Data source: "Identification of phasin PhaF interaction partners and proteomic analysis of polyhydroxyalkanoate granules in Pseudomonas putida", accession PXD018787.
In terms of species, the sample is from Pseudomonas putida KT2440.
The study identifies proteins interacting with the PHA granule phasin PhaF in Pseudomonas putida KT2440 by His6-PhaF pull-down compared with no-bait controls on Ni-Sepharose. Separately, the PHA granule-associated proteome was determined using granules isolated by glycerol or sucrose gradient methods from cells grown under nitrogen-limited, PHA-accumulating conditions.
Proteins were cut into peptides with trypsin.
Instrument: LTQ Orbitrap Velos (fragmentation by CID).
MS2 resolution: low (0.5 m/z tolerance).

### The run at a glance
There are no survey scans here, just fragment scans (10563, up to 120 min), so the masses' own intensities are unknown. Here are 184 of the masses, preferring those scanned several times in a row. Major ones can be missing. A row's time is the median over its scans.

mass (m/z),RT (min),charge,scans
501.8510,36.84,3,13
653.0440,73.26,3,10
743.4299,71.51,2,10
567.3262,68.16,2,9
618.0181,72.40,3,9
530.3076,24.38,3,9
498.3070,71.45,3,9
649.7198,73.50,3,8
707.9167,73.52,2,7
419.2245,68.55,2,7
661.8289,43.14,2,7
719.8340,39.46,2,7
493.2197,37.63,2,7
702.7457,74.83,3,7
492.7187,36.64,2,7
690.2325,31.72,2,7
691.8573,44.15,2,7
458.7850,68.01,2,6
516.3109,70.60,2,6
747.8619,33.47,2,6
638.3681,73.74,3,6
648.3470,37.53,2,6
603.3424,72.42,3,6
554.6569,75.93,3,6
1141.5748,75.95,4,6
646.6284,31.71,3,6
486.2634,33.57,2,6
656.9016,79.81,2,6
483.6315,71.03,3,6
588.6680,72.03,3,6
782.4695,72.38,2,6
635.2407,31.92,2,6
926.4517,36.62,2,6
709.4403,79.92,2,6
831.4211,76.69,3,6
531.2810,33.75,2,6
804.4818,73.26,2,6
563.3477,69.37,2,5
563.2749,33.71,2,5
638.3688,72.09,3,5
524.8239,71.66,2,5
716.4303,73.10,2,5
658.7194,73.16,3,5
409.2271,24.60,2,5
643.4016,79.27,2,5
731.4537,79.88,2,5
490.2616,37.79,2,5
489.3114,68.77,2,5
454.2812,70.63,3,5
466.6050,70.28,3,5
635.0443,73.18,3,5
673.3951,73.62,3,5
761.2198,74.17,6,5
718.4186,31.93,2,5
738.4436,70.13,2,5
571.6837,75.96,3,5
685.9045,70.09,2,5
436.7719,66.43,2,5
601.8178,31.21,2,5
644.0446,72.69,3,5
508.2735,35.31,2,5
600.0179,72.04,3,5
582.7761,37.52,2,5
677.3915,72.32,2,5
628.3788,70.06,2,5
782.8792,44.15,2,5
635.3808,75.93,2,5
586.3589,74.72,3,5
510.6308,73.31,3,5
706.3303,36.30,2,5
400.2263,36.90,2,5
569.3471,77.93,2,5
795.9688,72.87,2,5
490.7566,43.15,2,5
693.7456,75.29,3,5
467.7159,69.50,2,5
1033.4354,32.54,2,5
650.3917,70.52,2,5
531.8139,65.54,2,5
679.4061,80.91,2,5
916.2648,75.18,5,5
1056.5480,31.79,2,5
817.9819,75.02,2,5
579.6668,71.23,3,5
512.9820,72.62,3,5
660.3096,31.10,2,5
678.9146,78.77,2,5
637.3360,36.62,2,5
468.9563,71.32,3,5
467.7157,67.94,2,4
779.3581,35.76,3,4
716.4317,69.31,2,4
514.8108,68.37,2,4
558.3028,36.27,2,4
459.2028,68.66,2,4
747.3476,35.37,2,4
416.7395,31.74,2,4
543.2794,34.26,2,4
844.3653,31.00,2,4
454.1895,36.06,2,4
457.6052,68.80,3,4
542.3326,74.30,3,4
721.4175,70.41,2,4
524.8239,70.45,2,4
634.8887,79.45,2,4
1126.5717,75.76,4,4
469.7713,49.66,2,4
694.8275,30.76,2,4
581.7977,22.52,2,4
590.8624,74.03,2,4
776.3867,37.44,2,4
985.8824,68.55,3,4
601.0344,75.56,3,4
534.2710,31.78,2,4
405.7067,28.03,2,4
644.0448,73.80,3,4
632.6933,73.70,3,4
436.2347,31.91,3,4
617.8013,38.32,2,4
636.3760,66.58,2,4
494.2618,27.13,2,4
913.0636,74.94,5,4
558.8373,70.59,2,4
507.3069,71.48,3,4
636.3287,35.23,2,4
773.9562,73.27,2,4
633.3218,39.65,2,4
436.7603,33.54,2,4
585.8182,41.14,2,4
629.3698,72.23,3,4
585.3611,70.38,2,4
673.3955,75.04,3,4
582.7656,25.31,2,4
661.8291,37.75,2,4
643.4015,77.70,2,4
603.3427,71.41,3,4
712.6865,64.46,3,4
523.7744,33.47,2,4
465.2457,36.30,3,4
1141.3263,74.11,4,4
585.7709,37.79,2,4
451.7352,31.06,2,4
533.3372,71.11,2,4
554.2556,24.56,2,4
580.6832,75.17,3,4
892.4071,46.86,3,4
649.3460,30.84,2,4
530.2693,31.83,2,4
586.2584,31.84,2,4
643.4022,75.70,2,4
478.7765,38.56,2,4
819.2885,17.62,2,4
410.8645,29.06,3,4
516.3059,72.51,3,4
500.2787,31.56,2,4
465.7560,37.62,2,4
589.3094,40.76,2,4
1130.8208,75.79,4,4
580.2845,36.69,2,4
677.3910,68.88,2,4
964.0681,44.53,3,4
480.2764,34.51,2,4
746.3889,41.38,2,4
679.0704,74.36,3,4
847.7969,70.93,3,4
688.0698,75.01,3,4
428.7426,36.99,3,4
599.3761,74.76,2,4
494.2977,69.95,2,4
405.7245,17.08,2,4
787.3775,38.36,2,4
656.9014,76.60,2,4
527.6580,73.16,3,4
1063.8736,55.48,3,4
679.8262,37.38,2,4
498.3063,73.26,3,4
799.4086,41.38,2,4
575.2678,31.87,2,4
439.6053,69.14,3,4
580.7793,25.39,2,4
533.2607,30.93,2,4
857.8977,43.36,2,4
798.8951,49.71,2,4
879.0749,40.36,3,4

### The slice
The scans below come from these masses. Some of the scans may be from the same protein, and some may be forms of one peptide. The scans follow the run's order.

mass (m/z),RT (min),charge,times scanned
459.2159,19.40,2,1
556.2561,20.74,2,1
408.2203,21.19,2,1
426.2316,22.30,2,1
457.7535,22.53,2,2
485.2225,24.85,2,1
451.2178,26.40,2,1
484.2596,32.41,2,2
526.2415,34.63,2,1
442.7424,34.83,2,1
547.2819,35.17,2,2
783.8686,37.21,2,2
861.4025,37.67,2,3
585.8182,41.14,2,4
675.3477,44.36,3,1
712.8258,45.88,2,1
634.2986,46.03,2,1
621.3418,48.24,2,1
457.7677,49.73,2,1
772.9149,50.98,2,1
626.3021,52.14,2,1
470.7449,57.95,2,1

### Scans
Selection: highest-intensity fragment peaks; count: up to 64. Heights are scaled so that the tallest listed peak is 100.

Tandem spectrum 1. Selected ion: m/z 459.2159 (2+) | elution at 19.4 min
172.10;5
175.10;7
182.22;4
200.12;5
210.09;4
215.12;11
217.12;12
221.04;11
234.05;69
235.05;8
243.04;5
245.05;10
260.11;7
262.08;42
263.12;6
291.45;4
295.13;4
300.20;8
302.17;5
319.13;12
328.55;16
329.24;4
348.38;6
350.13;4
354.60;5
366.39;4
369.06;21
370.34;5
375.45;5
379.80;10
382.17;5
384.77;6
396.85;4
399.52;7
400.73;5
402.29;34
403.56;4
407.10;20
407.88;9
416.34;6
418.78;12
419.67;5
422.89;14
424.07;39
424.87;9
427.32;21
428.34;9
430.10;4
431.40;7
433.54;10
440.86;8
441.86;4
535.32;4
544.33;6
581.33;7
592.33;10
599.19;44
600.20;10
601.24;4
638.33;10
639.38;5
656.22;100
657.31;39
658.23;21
Ranked matches:
  NFGPAM[Oxidation]HK (probable, 90%)
  NFGPAMH[Oxidation]K (outside chance, 5%)
Ion assignments (first sequence):
234.05	a2
245.05	b2-NH3
262.08	b2
302.17	b3-NH3
319.13	b3
328.55	y6 2+
402.29	y7 2+
599.19	y5
600.20	y5 13C
656.22	y6
657.31	y6 13C

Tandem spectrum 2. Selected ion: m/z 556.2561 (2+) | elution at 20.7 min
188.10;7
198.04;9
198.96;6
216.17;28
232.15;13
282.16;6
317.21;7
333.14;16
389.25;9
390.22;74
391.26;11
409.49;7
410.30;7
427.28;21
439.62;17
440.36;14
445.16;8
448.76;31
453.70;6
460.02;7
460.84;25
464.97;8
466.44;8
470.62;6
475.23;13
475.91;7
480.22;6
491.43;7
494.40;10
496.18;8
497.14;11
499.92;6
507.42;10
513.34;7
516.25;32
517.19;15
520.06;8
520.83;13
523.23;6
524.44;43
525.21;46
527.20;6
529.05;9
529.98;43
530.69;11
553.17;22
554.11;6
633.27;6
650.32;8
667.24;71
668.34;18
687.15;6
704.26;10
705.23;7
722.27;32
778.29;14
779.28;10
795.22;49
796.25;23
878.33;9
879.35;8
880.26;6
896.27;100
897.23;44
Ranked matches:
  [Carbamidomethyl]-SATQNYGTGR (uncertain, 60%)
Ion assignments:
188.10	a2
198.04	b2-H2O
216.17	b2
232.15	y2
317.21	b3
333.14	y3
390.22	y4
391.26	y4 13C
427.28	b4-H2O
445.16	b4
448.76	y8 2+
553.17	y5
554.11	y5 13C
650.32	y6-NH3
667.24	y6
668.34	y6 13C
704.26	b6-H2O
722.27	b6
778.29	y7-NH3
795.22	y7
796.25	y7 13C
878.33	y8-H2O
896.27	y8
897.23	y8 13C

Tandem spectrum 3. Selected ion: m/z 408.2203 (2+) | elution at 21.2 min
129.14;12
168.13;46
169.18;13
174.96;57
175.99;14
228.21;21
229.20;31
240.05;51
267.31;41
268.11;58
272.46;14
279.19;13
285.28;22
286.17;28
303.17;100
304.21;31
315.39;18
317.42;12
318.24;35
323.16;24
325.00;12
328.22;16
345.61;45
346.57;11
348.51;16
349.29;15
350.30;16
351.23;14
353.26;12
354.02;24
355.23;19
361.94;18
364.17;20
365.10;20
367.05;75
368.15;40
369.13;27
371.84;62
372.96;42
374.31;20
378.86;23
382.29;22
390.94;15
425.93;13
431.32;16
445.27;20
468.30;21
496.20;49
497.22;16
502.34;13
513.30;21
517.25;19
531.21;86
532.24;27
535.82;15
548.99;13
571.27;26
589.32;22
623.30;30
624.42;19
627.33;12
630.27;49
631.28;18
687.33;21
Ranked matches:
  QGVEVQR (secure, 98%)
Ion assignments:
174.96	y1
268.11	b3-NH3
303.17	y2
513.30	b5 or y4-H2O
531.21	y4
532.24	y4 13C
623.30	b6-H2O
630.27	y5
631.28	y5 13C
687.33	y6

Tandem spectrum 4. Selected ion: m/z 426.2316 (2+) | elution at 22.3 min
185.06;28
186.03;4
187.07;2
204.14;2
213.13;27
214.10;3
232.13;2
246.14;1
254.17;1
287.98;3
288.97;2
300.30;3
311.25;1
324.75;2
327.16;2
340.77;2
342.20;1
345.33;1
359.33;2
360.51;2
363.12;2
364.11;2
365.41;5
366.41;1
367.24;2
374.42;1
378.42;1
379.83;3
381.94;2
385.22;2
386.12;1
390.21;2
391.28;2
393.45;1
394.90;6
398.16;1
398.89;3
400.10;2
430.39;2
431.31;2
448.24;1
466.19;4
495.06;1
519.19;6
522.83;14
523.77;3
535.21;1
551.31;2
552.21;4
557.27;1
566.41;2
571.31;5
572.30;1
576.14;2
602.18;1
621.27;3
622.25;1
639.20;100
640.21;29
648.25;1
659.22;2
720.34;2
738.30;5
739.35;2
Ranked matches:
  IVSQGYGK (secure, 99%)
Ion assignments:
185.06	a2
213.13	b2
552.21	y5
621.27	y6-H2O
639.20	y6
640.21	y6 13C
720.34	y7-H2O
738.30	y7
739.35	y7 13C

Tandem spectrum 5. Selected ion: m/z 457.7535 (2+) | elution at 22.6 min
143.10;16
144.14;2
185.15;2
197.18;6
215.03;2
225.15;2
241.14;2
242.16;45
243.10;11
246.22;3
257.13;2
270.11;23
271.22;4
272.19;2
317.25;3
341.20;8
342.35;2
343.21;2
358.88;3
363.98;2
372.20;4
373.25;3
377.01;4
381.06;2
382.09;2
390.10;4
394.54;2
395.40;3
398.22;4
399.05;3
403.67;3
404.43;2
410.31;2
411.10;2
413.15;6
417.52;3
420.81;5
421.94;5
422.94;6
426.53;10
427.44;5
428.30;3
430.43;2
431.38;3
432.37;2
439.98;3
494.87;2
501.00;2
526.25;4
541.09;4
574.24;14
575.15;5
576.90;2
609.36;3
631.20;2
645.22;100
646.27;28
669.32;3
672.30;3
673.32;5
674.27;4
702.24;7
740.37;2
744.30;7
Ranked matches: not identified

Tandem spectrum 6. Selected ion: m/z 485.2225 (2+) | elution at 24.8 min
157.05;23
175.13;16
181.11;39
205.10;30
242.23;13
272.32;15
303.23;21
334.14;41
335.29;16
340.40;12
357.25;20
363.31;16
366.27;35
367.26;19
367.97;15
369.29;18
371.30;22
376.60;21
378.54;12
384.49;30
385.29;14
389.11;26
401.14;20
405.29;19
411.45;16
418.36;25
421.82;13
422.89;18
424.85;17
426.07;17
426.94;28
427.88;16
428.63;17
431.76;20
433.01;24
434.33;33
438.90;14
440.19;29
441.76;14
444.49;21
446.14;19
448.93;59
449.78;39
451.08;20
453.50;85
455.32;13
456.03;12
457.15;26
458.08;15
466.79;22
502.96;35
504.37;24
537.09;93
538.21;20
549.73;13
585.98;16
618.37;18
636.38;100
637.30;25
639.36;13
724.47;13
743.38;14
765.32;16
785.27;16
Ranked matches:
  M[Oxidation]GEVAYQR (secure, 99%)
Ion assignments:
175.13	y1
205.10	b2
303.23	y2
334.14	b3
636.38	y5
637.30	y5 13C

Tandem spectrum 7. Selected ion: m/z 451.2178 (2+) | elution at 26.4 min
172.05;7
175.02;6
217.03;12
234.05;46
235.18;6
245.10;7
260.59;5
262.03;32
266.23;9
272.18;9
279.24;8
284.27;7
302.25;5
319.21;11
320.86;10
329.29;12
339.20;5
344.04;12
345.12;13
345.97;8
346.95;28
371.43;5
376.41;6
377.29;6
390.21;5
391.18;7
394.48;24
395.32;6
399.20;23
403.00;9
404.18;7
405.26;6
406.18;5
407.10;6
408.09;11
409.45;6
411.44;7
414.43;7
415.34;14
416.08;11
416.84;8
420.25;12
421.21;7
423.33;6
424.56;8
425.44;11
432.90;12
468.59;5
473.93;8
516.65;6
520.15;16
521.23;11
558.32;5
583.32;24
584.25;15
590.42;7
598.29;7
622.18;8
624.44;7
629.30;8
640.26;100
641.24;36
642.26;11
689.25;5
Against scan 1, this peptide measures about 16.00 Da lighter. The peaks in common include scan 1's b2 and b3. Moved by the same mass, divided by the ion's charge: that scan's y5 to 583.32, y6 to 640.26, y6 2+ to 320.86.
Ranked matches:
  NFGPAMHK (secure, 99%)
Ion assignments:
234.05	a2
245.10	b2-NH3
262.03	b2
266.23	y2-H2O
284.27	y2
319.21	b3
320.86	y6 2+
399.20	b4-NH3
415.34	y3
416.08	b4
583.32	y5
640.26	y6
641.24	y6 13C

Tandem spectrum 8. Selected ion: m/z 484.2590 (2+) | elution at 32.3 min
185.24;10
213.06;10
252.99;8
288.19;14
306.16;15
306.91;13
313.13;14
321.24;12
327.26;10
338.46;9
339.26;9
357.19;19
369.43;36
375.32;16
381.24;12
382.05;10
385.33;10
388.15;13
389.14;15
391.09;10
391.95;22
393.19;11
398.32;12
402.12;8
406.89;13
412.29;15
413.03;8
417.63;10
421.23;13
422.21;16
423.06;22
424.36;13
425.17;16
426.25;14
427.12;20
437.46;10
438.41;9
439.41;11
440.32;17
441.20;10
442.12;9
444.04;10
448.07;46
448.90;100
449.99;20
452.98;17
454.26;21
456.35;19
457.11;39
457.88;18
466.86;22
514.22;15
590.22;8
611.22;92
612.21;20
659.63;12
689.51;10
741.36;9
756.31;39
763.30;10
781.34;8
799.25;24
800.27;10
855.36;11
Ranked matches:
  APSTPPELR (favoured, 70%)
Ion assignments:
288.19	y2
357.19	b4
448.90	y8 2+
454.26	b5
514.22	y4
611.22	y5
612.21	y5 13C
799.25	y7
800.27	y7 13C

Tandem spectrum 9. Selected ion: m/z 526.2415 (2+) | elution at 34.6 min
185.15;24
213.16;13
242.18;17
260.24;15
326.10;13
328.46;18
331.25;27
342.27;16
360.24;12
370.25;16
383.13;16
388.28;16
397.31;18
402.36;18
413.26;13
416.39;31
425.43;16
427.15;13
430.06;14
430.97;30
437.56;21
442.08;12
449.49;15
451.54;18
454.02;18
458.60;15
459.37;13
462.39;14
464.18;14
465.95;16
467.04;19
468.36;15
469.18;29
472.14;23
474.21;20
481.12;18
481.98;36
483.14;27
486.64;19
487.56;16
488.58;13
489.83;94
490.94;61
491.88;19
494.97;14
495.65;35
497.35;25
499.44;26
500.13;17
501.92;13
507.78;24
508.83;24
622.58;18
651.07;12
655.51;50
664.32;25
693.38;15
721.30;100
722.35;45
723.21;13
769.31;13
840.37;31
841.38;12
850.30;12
Ranked matches:
  DSGAGFDVQR (secure, 98%)
Ion assignments:
185.15	b2-H2O
242.18	b3-H2O
260.24	b3
331.25	b4
388.28	b5
402.36	y3
425.43	y8 2+
664.32	y5
721.30	y6
722.35	y6 13C

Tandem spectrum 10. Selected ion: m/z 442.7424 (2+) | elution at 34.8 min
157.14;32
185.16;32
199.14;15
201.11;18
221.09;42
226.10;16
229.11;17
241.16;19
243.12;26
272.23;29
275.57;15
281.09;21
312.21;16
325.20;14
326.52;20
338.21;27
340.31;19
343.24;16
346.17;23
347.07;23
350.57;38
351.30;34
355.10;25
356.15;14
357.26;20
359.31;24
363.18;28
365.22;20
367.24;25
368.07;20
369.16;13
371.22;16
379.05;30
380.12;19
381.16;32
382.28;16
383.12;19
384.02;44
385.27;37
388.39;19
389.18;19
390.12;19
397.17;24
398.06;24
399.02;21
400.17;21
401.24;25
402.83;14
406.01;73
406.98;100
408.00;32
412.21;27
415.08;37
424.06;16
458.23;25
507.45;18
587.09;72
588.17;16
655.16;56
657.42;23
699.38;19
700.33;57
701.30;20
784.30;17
Ranked matches:
  ALIEDAPR (secure, 99%)
Ion assignments:
157.14	a2
185.16	b2
272.23	y2
325.20	y3-H2O
343.24	y3
350.57	y6 2+
458.23	y4
587.09	y5
588.17	y5 13C
700.33	y6
701.30	y6 13C

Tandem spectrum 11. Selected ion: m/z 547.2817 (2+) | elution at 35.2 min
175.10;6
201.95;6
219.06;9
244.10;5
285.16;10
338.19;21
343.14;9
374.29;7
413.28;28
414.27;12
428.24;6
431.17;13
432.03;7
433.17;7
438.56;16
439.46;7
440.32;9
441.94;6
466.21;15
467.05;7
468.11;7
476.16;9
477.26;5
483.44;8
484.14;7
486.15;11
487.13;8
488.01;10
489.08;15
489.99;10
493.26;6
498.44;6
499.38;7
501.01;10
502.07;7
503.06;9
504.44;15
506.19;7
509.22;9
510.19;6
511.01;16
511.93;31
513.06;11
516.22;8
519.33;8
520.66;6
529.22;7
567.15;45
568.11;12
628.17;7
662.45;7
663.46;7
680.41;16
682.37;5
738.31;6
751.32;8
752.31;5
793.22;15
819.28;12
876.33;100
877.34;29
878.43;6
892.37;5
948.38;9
Ranked matches:
  VDQALTQYR (secure, 99%)
Ion assignments:
175.10	y1
338.19	y2
343.14	b3
440.32	y7 2+
466.21	y3
467.05	y3 13C
509.22	b5-H2O
567.15	y4
568.11	y4 13C
662.45	y5-H2O
680.41	y5
738.31	b7-H2O
751.32	y6

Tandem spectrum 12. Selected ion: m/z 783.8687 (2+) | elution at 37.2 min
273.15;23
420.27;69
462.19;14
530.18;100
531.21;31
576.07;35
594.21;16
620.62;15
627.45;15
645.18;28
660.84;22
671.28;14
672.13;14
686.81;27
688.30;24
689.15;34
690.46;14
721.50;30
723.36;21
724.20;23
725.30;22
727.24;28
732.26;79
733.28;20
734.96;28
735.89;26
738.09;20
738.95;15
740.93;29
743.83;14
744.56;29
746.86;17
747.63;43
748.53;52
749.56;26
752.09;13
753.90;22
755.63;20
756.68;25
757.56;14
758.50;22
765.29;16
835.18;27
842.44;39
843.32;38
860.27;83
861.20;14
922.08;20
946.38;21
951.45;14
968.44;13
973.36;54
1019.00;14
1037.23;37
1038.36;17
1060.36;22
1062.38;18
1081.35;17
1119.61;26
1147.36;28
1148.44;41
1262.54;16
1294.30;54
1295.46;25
Ranked matches:
  [Carbamidomethyl]-TNFSSLQSDPQASK (favoured, 70%)
Ion assignments:
273.15	b2
420.27	b3
530.18	y5
531.21	y5 13C
576.07	b5-H2O
594.21	b5
645.18	y6
689.15	b6-H2O
732.26	y7
733.28	y7 13C
835.18	b7
860.27	y8
861.20	y8 13C
973.36	y9
1037.23	b9
1038.36	b9 13C
1060.36	y10
1147.36	y11
1262.54	b11
1294.30	y12
1295.46	y12 13C

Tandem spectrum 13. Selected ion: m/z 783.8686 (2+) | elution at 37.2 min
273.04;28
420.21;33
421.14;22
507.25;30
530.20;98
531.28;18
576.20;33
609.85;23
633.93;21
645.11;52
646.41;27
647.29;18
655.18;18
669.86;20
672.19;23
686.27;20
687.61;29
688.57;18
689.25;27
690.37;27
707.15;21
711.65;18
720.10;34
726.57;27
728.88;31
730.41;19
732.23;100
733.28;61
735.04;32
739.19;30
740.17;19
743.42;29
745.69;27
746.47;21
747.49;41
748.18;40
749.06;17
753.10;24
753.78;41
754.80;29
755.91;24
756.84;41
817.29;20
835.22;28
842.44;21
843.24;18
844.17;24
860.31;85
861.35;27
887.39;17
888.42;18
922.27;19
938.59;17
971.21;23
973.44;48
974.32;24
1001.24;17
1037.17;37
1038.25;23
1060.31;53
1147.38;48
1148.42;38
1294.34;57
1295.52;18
Ranked matches:
  [Carbamidomethyl]-TNFSSLQSDPQASK (uncertain, 40%)
Ion assignments:
273.04	b2
420.21	b3
507.25	b4
530.20	y5
531.28	y5 13C
576.20	b5-H2O
645.11	y6
689.25	b6-H2O
707.15	b6
732.23	y7
733.28	y7 13C
817.29	b7-H2O
835.22	b7
860.31	y8
861.35	y8 13C
922.27	b8
973.44	y9
974.32	y9 13C
1037.17	b9
1038.25	b9 13C
1060.31	y10
1147.38	y11
1148.42	y11 13C
1294.34	y12
1295.52	y12 13C

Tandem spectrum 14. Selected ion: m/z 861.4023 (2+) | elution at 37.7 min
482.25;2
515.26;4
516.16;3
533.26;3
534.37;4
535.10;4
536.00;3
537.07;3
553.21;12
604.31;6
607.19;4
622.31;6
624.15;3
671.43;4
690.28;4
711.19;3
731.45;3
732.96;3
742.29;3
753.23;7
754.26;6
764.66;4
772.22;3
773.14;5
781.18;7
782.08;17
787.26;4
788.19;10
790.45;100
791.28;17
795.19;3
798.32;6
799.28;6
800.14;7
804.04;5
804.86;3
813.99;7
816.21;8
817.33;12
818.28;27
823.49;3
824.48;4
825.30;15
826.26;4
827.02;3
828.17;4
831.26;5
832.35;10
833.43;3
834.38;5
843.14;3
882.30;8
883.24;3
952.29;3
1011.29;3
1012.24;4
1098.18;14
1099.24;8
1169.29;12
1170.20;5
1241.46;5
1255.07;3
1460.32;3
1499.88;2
Ranked matches:
  AAPNQAASEESLYQSR (secure, 99%)
Ion assignments:
482.25	b5
553.21	y4 or b6
607.19	b7-NH3
624.15	b7
711.19	b8
753.23	y6
790.45	y14 2+
882.30	y7
883.24	y7 13C
952.29	b10-NH3
1011.29	y8
1098.18	y9
1099.24	y9 13C
1169.29	y10 or b12

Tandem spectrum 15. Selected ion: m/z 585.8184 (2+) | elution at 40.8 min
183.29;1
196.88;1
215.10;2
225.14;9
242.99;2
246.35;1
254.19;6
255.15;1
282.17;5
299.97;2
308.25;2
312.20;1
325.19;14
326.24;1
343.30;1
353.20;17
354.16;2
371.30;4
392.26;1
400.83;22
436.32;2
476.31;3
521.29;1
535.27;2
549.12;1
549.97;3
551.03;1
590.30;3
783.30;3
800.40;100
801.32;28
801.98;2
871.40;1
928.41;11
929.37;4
Ranked matches:
  ELGAPLNTEVK (secure, 99%)
Ion assignments:
215.10	a2
225.14	b2-H2O
242.99	b2
282.17	b3-H2O
353.20	b4-H2O
354.16	b4-H2O 13C
371.30	b4
400.83	y7 2+
436.32	y8 2+
476.31	y4
590.30	y5
783.30	y7-NH3
800.40	y7
801.32	y7 13C
928.41	y9
929.37	y9 13C

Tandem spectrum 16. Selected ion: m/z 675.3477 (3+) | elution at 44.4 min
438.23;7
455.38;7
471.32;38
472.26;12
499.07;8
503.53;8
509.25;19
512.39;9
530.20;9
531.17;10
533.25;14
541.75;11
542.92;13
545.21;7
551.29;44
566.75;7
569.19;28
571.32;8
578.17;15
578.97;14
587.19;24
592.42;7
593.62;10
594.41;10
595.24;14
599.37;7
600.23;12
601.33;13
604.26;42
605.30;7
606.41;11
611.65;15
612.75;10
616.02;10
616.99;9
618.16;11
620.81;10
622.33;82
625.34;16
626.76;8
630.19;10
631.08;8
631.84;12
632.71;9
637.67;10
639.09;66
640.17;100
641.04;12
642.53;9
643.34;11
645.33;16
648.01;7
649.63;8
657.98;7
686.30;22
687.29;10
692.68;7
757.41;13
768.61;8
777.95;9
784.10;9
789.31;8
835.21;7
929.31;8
Ranked matches:
  AIQQAIEEGAAANASQPQVK (probable, 90%)
Ion assignments:
471.32	y4
472.26	y4 13C
512.39	b5
541.75	b11 2+
542.92	y11 2+
571.32	y12 2+
599.37	y5
625.34	b6
686.30	y6
687.29	y6 13C
757.41	y7

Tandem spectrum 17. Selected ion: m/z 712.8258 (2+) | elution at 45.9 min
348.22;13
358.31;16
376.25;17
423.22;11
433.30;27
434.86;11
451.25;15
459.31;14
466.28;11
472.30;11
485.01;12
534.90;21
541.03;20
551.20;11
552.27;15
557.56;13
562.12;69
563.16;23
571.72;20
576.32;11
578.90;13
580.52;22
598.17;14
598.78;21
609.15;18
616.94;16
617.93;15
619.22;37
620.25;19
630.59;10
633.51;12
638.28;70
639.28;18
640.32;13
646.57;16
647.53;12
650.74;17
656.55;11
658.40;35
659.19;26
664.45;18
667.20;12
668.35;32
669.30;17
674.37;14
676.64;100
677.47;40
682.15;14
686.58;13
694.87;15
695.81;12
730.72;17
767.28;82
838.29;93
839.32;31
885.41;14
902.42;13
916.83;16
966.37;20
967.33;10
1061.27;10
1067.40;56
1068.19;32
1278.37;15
Ranked matches:
  DLETQAEDGTFAK (secure, 99%)
Ion assignments:
466.28	y4
598.78	y11 2+
638.28	y6
639.28	y6 13C
767.28	y7
838.29	y8
839.32	y8 13C
902.42	b8
966.37	y9
967.33	y9 13C
1067.40	y10
1278.37	b12

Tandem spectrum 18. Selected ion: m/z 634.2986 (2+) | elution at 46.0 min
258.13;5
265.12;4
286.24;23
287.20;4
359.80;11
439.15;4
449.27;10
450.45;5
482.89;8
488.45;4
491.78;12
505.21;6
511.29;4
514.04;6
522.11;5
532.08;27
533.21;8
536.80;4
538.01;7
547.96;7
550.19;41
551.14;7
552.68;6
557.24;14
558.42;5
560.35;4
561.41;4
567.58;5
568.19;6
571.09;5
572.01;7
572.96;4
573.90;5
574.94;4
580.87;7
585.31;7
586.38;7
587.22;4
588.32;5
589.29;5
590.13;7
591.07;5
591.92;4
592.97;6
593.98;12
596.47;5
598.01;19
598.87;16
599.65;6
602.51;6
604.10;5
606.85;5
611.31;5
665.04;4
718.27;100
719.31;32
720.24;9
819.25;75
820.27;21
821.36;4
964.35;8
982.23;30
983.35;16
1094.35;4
Ranked matches:
  DGLYTPGM[Oxidation]ELR (favoured, 80%)
  DGLYTP[Oxidation]GMELR (outside chance, 10%)
Ion assignments (first sequence):
258.13	a3
286.24	b3
359.80	y6 2+
449.27	b4
482.89	y8-H2O 2+
491.78	y8 2+
532.08	b5-H2O
533.21	b5-H2O 13C
550.19	b5
551.14	b5 13C
718.27	y6
719.31	y6 13C
819.25	y7
820.27	y7 13C
964.35	y8-H2O
982.23	y8
983.35	y8 13C

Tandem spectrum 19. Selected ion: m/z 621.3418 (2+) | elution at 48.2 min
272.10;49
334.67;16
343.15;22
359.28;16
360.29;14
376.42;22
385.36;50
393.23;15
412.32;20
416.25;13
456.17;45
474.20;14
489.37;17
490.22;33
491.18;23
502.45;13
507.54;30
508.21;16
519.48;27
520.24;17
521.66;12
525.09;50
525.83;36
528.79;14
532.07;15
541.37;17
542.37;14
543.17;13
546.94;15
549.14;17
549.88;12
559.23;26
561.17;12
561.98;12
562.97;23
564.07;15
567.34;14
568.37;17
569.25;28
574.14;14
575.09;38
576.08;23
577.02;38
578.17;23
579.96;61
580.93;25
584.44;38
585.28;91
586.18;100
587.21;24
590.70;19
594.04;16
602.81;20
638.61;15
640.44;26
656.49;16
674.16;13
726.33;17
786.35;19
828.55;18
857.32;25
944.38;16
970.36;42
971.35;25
Ranked matches:
  GQLDSTALAIPR (secure, 99%)
Ion assignments:
272.10	y2
456.17	y4
528.79	y10 2+
569.25	y5
640.44	y6
786.35	b8
857.32	b9
970.36	b10
971.35	b10 13C

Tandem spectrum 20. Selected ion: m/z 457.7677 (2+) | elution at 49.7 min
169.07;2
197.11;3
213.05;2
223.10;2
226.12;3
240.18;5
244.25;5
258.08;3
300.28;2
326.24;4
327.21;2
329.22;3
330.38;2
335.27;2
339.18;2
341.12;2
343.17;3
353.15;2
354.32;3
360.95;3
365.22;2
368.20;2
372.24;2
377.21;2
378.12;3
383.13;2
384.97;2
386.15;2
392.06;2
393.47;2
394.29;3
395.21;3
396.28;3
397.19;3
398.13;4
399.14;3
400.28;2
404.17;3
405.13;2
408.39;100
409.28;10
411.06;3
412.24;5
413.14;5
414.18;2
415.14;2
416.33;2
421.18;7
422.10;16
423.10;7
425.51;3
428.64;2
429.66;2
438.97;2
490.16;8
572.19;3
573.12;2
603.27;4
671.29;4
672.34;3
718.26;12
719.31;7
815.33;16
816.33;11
Ranked matches:
  VPDLFVPK (secure, 99%)
Ion assignments:
169.07	a2
197.11	b2
226.12	y2-H2O
343.17	y3
408.39	y7 2+
490.16	y4
572.19	b5
603.27	y5
671.29	b6
718.26	y6
719.31	y6 13C
815.33	y7

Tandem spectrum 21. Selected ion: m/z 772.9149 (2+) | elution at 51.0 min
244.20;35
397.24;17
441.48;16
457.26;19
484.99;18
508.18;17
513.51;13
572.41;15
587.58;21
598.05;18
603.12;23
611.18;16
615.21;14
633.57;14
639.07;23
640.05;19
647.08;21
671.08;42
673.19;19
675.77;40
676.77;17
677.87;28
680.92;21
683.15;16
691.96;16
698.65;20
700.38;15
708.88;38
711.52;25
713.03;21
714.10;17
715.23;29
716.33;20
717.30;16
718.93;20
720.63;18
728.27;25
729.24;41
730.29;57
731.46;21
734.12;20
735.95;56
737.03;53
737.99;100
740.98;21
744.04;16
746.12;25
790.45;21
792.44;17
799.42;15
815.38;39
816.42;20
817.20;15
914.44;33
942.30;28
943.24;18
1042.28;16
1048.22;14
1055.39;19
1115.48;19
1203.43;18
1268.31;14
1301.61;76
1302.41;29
Ranked matches:
  DAGSATKVPDLFVPK (secure, 99%)
Ion assignments:
244.20	y2 or b3
484.99	b6-H2O
572.41	y10 2+
603.12	y5
730.29	b8
731.46	b8 13C
815.38	y7
816.42	y7 13C
914.44	y8
942.30	b10
943.24	b10 13C
1055.39	b11
1301.61	y12 or b13

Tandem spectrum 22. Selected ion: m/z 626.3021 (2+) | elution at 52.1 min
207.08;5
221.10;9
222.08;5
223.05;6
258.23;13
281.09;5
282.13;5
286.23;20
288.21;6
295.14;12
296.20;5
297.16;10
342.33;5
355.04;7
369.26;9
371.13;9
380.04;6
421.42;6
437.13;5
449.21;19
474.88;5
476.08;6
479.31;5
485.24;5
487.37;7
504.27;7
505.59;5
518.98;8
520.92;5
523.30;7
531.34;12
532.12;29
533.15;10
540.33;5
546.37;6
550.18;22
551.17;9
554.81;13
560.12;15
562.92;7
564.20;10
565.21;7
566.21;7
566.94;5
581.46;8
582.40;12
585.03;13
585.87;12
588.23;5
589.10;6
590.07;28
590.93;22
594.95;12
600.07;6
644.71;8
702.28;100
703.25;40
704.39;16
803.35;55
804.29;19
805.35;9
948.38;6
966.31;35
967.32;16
Ranked matches:
  DGLYTPGMELR (secure, 99%)
Ion assignments:
258.23	a3
286.23	b3
288.21	y2
449.21	b4
531.34	y9-H2O 2+ or y4-NH3
532.12	b5-H2O
533.15	b5-H2O 13C
540.33	y9 2+
550.18	b5
551.17	b5 13C
588.23	y5-NH3
702.28	y6
703.25	y6 13C
803.35	y7
804.29	y7 13C
948.38	y8-H2O
966.31	y8
967.32	y8 13C

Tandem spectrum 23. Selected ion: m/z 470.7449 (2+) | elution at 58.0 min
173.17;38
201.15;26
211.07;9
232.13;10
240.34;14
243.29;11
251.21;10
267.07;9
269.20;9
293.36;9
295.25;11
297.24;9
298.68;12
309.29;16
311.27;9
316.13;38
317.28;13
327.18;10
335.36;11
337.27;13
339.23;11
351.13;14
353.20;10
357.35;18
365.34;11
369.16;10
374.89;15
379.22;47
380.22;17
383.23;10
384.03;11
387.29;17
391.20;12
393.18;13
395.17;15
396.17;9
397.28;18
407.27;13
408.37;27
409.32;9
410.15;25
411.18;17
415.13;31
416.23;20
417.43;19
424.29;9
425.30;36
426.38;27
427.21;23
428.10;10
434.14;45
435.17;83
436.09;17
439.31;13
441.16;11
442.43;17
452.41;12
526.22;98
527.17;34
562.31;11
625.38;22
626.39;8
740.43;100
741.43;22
Ranked matches:
  SLDVFFGR (secure, 99%)
Ion assignments:
173.17	a2
201.15	b2
232.13	y2
316.13	b3
379.22	y3
380.22	y3 13C
415.13	b4
526.22	y4
527.17	y4 13C
562.31	b5
625.38	y5
626.39	y5 13C
740.43	y6
741.43	y6 13C

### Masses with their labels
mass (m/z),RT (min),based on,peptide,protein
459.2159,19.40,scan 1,NFGPAM[Oxidation]HK (site uncertain),Electron transfer flavoprotein-ubiquinone oxidoreductase (Q88F95)
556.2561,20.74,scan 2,[Carbamidomethyl]-SATQNYGTGR (uncertain),"rpsI, if the peptide is right"
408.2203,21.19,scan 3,QGVEVQR,"Glycosyl transferase, group 1 family protein (Q88I62)"
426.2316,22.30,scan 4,IVSQGYGK,OmpA family protein (Q88MR7)
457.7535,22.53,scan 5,unlabelled,-
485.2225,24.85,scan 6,M[Oxidation]GEVAYQR,"Glycosyl transferase, group 1 family protein (Q88I62)"
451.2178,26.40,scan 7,NFGPAMHK,Electron transfer flavoprotein-ubiquinone oxidoreductase (Q88F95)
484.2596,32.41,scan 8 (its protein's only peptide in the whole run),APSTPPELR (uncertain),"DUF4145 domain-containing protein (A0A140FW37), if the peptide is right (rests on one peptide)"
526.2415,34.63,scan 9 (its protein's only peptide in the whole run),DSGAGFDVQR,Sensor histidine kinase/response regulator (Q88EU0) (rests on one peptide)
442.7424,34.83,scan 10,ALIEDAPR,Membrane fusion protein (MFP) family protein (Q88RG4)
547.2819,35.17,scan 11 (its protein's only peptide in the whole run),VDQALTQYR,Uncharacterized protein (A0A140FWJ4) (rests on one peptide)
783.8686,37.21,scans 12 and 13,[Carbamidomethyl]-TNFSSLQSDPQASK (uncertain),"OmpA family protein (Q88MR7), if the peptide is right"
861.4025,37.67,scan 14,AAPNQAASEESLYQSR,Membrane fusion protein (MFP) family protein (Q88RG4)
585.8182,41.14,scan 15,ELGAPLNTEVK,Electron transfer flavoprotein-ubiquinone oxidoreductase (Q88F95)
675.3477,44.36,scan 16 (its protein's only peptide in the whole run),AIQQAIEEGAAANASQPQVK,spuH (rests on one peptide)
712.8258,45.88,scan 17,DLETQAEDGTFAK,rpsB
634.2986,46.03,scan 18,DGLYTPGM[Oxidation]ELR (site uncertain),Electron transfer flavoprotein-ubiquinone oxidoreductase (Q88F95)
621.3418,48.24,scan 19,GQLDSTALAIPR,Membrane fusion protein (MFP) family protein (Q88RG4)
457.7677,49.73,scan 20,VPDLFVPK,Electron transfer flavoprotein-ubiquinone oxidoreductase (Q88F95)
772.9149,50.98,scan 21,DAGSATKVPDLFVPK,Electron transfer flavoprotein-ubiquinone oxidoreductase (Q88F95)
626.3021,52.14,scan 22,DGLYTPGMELR,Electron transfer flavoprotein-ubiquinone oxidoreductase (Q88F95)
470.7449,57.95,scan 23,SLDVFFGR,rpsI

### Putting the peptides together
- Scans 1, 7, 15, 18, 20, 21 and 22: 5 peptides of Electron transfer flavoprotein-ubiquinone oxidoreductase (PP_4203, Q88F95). These scans cover residues 78-88, 97-111, 176-186 and 398-405 of its 560 residues.
- Scans 3 and 6: 2 peptides of Glycosyl transferase, group 1 family protein (PP_3139, Q88I62). These scans cover residues 28-34 and 371-378 of its 400 residues.
- Scans 10, 14 and 19: 3 peptides of Membrane fusion protein (MFP) family protein (PP_0166, Q88RG4). These scans cover residues 35-42, 158-173 and 245-256 of its 458 residues.